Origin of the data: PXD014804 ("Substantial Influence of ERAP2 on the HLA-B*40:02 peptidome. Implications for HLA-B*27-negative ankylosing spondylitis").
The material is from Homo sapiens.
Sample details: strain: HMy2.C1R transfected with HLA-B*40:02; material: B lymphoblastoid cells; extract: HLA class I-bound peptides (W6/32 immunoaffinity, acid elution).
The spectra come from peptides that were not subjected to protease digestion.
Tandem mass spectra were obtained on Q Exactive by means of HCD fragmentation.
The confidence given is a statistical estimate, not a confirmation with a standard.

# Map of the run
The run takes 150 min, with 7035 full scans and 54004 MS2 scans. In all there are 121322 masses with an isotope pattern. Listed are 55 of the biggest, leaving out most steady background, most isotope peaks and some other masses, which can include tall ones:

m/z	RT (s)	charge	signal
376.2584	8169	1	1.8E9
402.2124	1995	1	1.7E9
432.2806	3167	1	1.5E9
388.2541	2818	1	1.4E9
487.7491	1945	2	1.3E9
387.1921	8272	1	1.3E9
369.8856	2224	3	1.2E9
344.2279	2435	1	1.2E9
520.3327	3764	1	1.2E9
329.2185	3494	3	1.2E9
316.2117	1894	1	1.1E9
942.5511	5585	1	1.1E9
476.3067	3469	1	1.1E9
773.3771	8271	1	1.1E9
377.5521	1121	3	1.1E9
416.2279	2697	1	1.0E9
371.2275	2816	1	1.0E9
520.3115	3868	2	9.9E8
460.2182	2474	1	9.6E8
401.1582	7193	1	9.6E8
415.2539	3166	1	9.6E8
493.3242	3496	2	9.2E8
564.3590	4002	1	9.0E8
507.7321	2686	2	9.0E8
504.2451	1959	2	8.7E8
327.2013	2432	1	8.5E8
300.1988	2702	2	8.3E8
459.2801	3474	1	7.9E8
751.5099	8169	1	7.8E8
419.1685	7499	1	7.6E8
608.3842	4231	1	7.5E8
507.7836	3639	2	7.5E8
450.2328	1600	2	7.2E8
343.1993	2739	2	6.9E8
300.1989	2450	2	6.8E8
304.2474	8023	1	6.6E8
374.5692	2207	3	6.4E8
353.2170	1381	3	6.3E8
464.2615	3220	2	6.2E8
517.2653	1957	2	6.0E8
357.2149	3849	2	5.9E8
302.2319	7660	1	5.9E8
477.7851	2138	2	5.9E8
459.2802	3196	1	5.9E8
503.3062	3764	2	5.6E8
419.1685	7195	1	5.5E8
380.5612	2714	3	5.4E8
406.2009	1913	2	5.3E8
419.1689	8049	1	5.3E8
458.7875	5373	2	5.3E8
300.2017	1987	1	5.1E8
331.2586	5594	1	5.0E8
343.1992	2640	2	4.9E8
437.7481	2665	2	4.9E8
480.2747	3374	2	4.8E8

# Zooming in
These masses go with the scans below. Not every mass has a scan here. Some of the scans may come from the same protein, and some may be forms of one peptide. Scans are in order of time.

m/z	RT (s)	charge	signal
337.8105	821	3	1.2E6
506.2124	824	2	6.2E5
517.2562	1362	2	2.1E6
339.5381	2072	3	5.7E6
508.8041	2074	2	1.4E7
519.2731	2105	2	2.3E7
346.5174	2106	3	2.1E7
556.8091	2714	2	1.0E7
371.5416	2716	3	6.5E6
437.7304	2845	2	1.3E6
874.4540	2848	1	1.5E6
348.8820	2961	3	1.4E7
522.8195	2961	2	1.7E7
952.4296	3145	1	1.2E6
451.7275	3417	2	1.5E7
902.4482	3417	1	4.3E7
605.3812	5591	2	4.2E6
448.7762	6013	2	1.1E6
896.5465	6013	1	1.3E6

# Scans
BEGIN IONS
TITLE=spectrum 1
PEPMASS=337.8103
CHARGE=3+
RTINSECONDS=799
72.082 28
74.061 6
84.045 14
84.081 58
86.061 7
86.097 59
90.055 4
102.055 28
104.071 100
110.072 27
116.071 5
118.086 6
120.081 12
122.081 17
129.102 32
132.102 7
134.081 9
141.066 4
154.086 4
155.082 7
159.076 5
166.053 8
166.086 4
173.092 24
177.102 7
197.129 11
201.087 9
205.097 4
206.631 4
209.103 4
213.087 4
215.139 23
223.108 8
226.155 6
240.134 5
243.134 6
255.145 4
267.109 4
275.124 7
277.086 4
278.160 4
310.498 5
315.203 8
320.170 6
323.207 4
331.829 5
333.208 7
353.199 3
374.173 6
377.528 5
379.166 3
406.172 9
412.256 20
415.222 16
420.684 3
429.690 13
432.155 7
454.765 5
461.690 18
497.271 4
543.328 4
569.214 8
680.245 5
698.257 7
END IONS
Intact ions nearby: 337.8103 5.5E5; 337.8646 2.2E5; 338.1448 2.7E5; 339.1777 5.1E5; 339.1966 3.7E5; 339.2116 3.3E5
Fragment annotation: 166.053 y1 +M[+15.9949] | 432.155 y3 +HE | 569.214 y4 +H | 698.257 y5 +E | 406.172 y6^2+ +I | 201.087 b2 +AE | 277.086 y2-H2O | 680.245 y5-H2O | 374.173 y6-CH4SO^2+ | 461.690 y7-H2O^2+ | 173.092 a2 | 84.045 imm(E-H2O) | 86.097 imm(L/I) | 102.055 imm(E) | 110.072 imm(H)
Proposed sequence: AEIEHHEM[+15.9949]
Probability: 99%
Not ruled out: none
From: Protein polybromo-1 (PBRM1, Q86U86)

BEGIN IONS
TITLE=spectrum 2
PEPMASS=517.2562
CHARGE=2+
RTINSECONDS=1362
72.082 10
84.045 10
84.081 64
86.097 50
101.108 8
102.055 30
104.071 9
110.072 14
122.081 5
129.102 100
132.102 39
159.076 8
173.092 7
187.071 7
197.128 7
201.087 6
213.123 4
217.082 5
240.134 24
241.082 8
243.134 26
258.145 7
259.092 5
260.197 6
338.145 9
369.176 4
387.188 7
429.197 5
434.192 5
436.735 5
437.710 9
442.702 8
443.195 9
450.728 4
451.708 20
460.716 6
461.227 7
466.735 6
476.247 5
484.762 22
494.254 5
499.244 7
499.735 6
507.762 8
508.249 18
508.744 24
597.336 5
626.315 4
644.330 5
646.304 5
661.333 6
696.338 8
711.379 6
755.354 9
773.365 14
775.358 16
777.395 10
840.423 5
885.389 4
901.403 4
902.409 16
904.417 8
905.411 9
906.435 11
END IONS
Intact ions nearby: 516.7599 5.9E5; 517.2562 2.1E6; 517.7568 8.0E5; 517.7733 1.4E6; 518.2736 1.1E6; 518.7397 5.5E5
Fragment annotation: 132.102 y1 +L | 905.411 y7 | 258.145 b2 +KE | 387.188 b3 +E | 644.330 b5 +KE | 773.365 b6 +E | 902.409 b7 +E | 451.708 b7^2+ | 243.134 y2-H2O | 240.134 b2-H2O | 369.176 b3-H2O | 626.315 b5-H2O | 755.354 b6-H2O | 885.389 b7-NH3 | 442.702 b7-H2O^2+ | 443.195 b7-NH3^2+ | 101.108 a1 | 508.249 prec-H2O^2+ | 508.744 prec-NH3^2+ | 84.045 imm(E-H2O) | 84.081 imm(K-NH3) | 86.097 imm(L/I) | 102.055 imm(E)
Proposed sequence: KEEKEEEL
Probability: 85%
Not ruled out: KEKEEEEL (prob. 15%)
The evidence is split between these peptides.
From: Claspin (CLSPN, Q9HAW4)

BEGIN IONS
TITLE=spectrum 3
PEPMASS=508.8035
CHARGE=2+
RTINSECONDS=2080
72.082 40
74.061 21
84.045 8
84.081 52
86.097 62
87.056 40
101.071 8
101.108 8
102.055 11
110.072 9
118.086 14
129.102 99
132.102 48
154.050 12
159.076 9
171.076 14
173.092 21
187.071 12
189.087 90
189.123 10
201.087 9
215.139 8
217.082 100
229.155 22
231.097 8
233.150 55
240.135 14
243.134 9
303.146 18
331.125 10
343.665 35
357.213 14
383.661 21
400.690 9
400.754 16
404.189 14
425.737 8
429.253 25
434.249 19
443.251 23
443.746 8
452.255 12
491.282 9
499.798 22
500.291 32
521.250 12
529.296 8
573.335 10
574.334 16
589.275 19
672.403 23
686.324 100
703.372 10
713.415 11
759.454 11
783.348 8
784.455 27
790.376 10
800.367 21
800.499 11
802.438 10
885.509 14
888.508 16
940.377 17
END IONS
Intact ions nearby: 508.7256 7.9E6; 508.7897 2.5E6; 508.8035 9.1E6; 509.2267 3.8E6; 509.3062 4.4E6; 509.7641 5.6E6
Fragment annotation: 132.102 y1 +L | 233.150 y2 +T | 759.454 y7 | 888.508 y8 +E | 357.213 b3 +KEV | 713.415 b6 +KEV | 784.455 b7 +A | 885.509 b8 +T | 443.251 b8^2+ | 215.139 y2-H2O | 240.135 b2-H2O | 434.249 b8-H2O^2+ | 101.108 a1 | 499.798 prec-H2O^2+ | 500.291 prec-NH3^2+ | 72.082 imm(V) | 74.061 imm(T) | 84.045 imm(E-H2O) | 84.081 imm(K-NH3) | 86.097 imm(L/I) | 102.055 imm(E)
Proposed sequence: KEVKEVATL
Probability: 99%
Not ruled out: none
From: T-lymphocyte activation antigen CD80 (CD80, P33681)

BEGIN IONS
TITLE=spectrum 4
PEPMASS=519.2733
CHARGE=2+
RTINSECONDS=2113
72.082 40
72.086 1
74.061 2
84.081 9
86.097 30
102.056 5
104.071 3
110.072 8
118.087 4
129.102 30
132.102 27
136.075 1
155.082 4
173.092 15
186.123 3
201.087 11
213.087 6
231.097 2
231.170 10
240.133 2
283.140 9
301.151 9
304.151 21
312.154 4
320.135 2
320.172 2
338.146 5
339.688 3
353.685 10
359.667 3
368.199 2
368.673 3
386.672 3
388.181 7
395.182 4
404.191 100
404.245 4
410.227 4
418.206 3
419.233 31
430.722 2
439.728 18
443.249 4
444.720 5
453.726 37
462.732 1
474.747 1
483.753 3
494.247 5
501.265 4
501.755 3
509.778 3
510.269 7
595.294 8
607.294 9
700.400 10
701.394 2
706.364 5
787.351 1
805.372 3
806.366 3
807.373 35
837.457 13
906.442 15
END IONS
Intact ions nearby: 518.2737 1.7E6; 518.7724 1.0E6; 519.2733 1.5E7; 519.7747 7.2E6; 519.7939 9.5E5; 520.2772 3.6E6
Fragment annotation: 132.102 y1 +L | 231.170 y2 +V | 443.249 y4 +PD | 700.400 y6 +RT | 837.457 y7 +H | 419.233 y7^2+ | 483.753 y8^2+ +E | 201.087 b2 +AE | 338.146 b3 +H | 494.247 b4 +R | 595.294 b5 +T | 807.373 b7 +PD | 404.191 b7^2+ | 906.442 b8 +V | 453.726 b8^2+ | 410.227 y7-H2O^2+ | 474.747 y8-H2O^2+ | 320.135 b3-H2O | 395.182 b7-H2O^2+ | 444.720 b8-H2O^2+ | 173.092 a2 | 510.269 prec-H2O^2+ | 213.087 int(PD) | 312.154 int(PDV) | 72.082 imm(V) | 74.061 imm(T) | 86.097 imm(L/I) | 102.056 imm(E) | 110.072 imm(H)
Proposed sequence: AEHRTPDVL
Probability: 99%
Not ruled out: none
From: Stress-induced-phosphoprotein 1 (STIP1, P31948)

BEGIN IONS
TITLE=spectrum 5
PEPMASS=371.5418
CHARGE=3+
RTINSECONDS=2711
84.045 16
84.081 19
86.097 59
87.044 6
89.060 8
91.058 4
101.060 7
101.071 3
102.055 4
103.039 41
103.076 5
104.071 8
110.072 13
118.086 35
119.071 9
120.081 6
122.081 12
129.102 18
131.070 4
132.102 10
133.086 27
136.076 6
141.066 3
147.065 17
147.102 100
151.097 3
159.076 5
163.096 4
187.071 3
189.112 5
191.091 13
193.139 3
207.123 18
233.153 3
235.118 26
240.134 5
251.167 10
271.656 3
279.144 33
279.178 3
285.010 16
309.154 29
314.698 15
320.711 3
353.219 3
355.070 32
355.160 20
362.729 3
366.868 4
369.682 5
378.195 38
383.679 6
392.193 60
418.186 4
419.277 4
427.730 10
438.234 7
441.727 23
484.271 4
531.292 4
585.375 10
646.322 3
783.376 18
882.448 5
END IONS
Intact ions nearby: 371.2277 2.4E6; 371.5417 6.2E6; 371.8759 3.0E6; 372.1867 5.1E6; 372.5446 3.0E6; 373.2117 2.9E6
Fragment annotation: 118.086 y1 +V | 646.322 b5 | 783.376 b6 +H | 392.193 b6^2+ | 882.448 b7 +V | 441.727 b7^2+ | 240.134 b2-H2O | 383.679 b6-NH3^2+ | 84.045 imm(E-H2O) | 84.081 imm(K-NH3) | 86.097 imm(L/I) | 101.071 imm(Q) | 102.055 imm(E) | 110.072 imm(H) | 136.076 imm(Y)
Proposed sequence: KEYQPHVIV
Probability: 99%
Not ruled out: none
From: Alpha-adducin (ADD1, P35611)

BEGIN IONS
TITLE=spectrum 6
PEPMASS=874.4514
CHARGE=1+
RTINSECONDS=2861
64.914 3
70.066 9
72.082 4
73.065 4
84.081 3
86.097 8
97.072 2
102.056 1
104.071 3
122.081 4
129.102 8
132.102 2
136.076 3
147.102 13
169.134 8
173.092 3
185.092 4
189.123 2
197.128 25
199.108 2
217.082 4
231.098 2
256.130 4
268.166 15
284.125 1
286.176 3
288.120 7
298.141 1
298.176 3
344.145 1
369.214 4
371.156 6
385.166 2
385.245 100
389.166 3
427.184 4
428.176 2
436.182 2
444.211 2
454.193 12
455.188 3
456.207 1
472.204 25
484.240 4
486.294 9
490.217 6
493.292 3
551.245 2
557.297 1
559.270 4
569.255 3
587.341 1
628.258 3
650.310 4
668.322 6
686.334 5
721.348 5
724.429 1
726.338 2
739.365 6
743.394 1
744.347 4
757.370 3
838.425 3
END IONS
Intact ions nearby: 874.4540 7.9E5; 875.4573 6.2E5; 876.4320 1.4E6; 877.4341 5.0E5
Fragment annotation: 189.123 y2 +AV | 385.245 y4 +PV | 486.294 y5 +T | 587.341 y6 +T | 217.082 b2 +SE | 288.120 b3 +A | 389.166 b4 +T | 490.217 b5 +T | 686.334 b7 +PV | 757.370 b8 +A | 371.156 b4-H2O | 472.204 b5-H2O | 569.255 b6-H2O | 668.322 b7-H2O | 739.365 b8-H2O | 169.134 int(PV-CO) | 173.092 int(AT) | 197.128 int(PV) | 199.108 int(TP) | 268.166 int(PVA) | 298.176 int(TPV) | 369.214 int(TPVA) | 70.066 imm(P) | 72.082 imm(V) | 102.056 imm(E)
Proposed sequence: SEATTPVAV
Probability: 99%
Not ruled out: none
From: E3 ubiquitin-protein ligase HERC2 (HERC2, O95714)

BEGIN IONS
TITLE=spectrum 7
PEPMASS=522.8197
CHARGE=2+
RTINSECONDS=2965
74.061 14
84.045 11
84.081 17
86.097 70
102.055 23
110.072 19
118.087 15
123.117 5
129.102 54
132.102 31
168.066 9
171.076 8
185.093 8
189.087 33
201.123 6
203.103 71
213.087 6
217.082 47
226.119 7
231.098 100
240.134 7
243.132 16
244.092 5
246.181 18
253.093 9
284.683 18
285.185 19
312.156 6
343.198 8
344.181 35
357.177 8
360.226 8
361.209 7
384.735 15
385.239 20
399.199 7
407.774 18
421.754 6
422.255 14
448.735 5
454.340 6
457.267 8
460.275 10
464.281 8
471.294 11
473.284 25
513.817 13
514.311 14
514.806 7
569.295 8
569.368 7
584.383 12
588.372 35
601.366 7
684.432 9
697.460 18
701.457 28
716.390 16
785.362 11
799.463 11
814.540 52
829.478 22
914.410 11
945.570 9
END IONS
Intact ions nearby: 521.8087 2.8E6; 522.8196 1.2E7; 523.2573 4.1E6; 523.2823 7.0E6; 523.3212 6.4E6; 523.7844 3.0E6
Fragment annotation: 118.087 y1 +V | 246.181 y2 +K | 361.209 y3 +D | 460.275 y4 +V | 588.372 y5 +K | 701.457 y6 +I | 814.540 y7 +L | 407.774 y7^2+ | 231.098 b2 +TE | 344.181 b3 +L | 457.267 b4 +I | 684.432 b6 +KV | 799.463 b7 +D | 464.281 b8^2+ +K | 343.198 y3-H2O | 213.087 b2-H2O | 74.061 a1 | 203.103 a2 | 513.817 prec-H2O^2+ | 514.311 prec-NH3^2+ | 243.132 int(EL) | 454.340 int(LIKV) | 471.294 int(KVDK) | 84.045 imm(E-H2O) | 84.081 imm(K-NH3) | 86.097 imm(L/I) | 102.055 imm(E)
Proposed sequence: TELIKVDKV
Probability: 99%
Not ruled out: none
From: Transcription initiation factor IIA subunit 2 (GTF2A2, P52657)

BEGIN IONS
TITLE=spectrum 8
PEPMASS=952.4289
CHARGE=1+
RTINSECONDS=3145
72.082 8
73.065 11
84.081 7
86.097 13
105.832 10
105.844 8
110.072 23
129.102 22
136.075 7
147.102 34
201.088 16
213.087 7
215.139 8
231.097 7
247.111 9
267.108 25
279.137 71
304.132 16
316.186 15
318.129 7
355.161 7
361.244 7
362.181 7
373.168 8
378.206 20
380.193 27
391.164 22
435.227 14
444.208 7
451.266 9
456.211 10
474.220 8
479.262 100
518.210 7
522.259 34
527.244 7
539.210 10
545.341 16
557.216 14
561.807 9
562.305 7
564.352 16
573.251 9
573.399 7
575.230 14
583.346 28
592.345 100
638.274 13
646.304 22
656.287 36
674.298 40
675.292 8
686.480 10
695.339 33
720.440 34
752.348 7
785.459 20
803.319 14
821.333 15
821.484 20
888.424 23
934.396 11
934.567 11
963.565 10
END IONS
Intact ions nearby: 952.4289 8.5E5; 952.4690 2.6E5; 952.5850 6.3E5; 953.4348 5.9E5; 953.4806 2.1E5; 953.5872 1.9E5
Fragment annotation: 279.137 y2 +M[+15.9949]L | 378.206 y3 +V | 435.227 y4 +G | 522.259 y5 +S | 752.348 y7 +TE | 201.088 b2 +AE | 518.210 b5 +TES | 575.230 b6 +G | 674.298 b7 +V | 821.333 b8 +M[+15.9949] | 215.139 y2-CH4SO | 557.216 b6-H2O | 656.287 b7-H2O | 803.319 b8-H2O | 646.304 a7 | 304.132 int(GVM[+15.9949]) | 318.129 int(TES) | 391.164 int(SGVM[+15.9949]) | 72.082 imm(V) | 86.097 imm(L/I)
Proposed sequence: AETESGVM[+15.9949]L
Probability: 99%
Not ruled out: none
From: Adenylate kinase 9 (AK9, Q5TCS8)
Likely co-fragmented peptide: HELVIKTL [z=1] - 267.108 b2 | 361.244 y3 | 380.193 b3 | 479.262 b4 | 573.399 y5 | 592.345 b5 | 686.480 y6 | 720.440 b6 | 821.484 b7

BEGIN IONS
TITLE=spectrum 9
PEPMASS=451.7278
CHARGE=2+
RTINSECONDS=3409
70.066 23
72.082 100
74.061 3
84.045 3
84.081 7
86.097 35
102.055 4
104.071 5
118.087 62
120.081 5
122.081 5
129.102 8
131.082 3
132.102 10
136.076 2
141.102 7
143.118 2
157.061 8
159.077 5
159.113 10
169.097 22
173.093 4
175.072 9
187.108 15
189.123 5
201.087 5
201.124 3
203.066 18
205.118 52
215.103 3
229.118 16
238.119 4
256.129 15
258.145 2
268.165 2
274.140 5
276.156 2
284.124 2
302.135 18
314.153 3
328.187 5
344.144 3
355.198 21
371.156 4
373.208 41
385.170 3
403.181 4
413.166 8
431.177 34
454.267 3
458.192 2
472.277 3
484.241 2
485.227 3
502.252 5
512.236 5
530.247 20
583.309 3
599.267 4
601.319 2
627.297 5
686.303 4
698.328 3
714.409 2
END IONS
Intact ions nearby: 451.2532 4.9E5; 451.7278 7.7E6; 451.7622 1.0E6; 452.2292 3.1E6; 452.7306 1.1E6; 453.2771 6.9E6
Fragment annotation: 118.087 y1 +V | 205.118 y2 +S | 276.156 y3 +A | 373.208 y4 +P | 472.277 y5 +V | 601.319 y6 +E | 203.066 b2 +SD | 302.135 b3 +V | 431.177 b4 +E | 530.247 b5 +V | 627.297 b6 +P | 187.108 y2-H2O | 258.145 y3-H2O | 355.198 y4-H2O | 454.267 y5-H2O | 583.309 y6-H2O | 284.124 b3-H2O | 413.166 b4-H2O | 512.236 b5-H2O | 175.072 a2 | 274.140 a3 | 403.181 a4 | 502.252 a5 | 131.082 int(AS-CO) | 141.102 int(PA-CO) | 159.077 int(AS) | 169.097 int(PA) | 201.124 int(VE-CO) | 215.103 int(DV) | 229.118 int(VE) | 238.119 int(PAS-H2O) | 256.129 int(PAS) | 268.165 int(VPA) | 328.187 int(VEV) | 344.144 int(DVE) | 70.066 imm(P) | 72.082 imm(V) | 84.045 imm(E-H2O) | 102.055 imm(E)
Proposed sequence: SDVEVPASV
Probability: 99%
Not ruled out: none
From: Alpha-adducin (ADD1, P35611)

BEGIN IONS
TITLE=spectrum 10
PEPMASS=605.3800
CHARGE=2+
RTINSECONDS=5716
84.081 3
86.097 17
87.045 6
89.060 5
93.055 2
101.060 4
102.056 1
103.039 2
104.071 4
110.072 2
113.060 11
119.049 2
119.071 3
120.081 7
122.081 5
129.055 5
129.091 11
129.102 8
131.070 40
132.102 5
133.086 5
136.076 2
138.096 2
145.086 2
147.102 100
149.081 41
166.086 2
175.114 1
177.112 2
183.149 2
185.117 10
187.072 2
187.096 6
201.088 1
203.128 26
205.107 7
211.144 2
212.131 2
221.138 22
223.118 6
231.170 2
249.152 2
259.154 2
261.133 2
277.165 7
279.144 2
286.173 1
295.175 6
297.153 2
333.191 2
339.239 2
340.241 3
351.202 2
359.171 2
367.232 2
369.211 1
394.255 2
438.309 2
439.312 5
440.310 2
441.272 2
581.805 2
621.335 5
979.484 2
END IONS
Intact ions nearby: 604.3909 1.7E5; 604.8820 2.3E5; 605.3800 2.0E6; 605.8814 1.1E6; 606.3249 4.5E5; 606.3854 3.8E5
Fragment annotation: none
Proposed sequence: unidentified

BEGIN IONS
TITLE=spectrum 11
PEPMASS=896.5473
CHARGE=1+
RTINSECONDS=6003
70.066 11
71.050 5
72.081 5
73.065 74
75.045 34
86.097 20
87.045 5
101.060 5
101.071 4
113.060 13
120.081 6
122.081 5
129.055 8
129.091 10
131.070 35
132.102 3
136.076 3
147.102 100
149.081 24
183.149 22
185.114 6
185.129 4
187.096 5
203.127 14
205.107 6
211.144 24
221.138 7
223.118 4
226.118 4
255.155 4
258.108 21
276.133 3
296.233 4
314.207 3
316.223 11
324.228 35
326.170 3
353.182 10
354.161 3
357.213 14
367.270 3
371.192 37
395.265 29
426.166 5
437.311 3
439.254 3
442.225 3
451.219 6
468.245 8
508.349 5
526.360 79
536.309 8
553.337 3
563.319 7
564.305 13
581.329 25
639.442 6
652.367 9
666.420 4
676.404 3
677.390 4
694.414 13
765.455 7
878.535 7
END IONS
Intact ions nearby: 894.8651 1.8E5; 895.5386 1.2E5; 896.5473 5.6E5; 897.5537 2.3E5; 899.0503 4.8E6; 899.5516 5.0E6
Fragment annotation: 132.102 y1 +L | 316.223 y3 +IA | 526.360 y5 +PI | 639.442 y6 +I | 258.108 b2 +QE | 371.192 b3 +I | 468.245 b4 +P | 581.329 b5 +I | 694.414 b6 +I | 765.455 b7 +A | 185.129 y2-H2O | 451.219 b4-NH3 | 563.319 b5-H2O | 564.305 b5-NH3 | 676.404 b6-H2O | 677.390 b6-NH3 | 101.071 a1 | 553.337 a5 | 666.420 a6 | 878.535 prec-H2O | 324.228 int(IPI) | 395.265 int(PIIA) | 437.311 int(IPII) | 70.066 imm(P) | 86.097 imm(L/I)
Proposed sequence: QEIPIIAL
Probability: 99%
Not ruled out: none
From: E3 ubiquitin-protein ligase HERC2 (HERC2, O95714)

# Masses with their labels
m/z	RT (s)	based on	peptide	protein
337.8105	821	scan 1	AEIEHHEM[+15.9949]	PBRM1
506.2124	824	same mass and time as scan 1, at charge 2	AEIEHHEM[+15.9949]	PBRM1
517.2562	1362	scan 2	KEEKEEEL	CLSPN
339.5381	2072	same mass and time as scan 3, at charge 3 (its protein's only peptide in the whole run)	KEVKEVATL	CD80 (rests on one peptide)
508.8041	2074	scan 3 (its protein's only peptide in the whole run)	KEVKEVATL	CD80 (rests on one peptide)
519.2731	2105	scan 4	AEHRTPDVL	STIP1
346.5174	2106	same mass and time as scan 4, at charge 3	AEHRTPDVL	STIP1
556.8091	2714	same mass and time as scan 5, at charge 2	KEYQPHVIV	ADD1
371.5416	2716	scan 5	KEYQPHVIV	ADD1
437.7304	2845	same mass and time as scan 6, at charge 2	SEATTPVAV	HERC2
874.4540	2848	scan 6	SEATTPVAV	HERC2
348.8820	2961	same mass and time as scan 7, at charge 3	TELIKVDKV	GTF2A2
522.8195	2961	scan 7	TELIKVDKV	GTF2A2
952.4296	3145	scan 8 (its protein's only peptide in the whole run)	AETESGVM[+15.9949]L	AK9 (rests on one peptide)
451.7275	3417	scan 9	SDVEVPASV	ADD1
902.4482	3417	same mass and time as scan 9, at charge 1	SDVEVPASV	ADD1
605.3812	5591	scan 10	no label	-
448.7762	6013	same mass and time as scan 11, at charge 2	QEIPIIAL	HERC2
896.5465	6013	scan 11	QEIPIIAL	HERC2

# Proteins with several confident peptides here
- Scans 5 and 9: 2 peptides of Alpha-adducin (ADD1, P35611). These scans cover residues 408-416 and 548-556 of its 737 residues.
- Scans 6 and 11: 2 peptides of E3 ubiquitin-protein ligase HERC2 (HERC2, O95714). These scans cover residues 2432-2440 and 4339-4346 of its 4834 residues.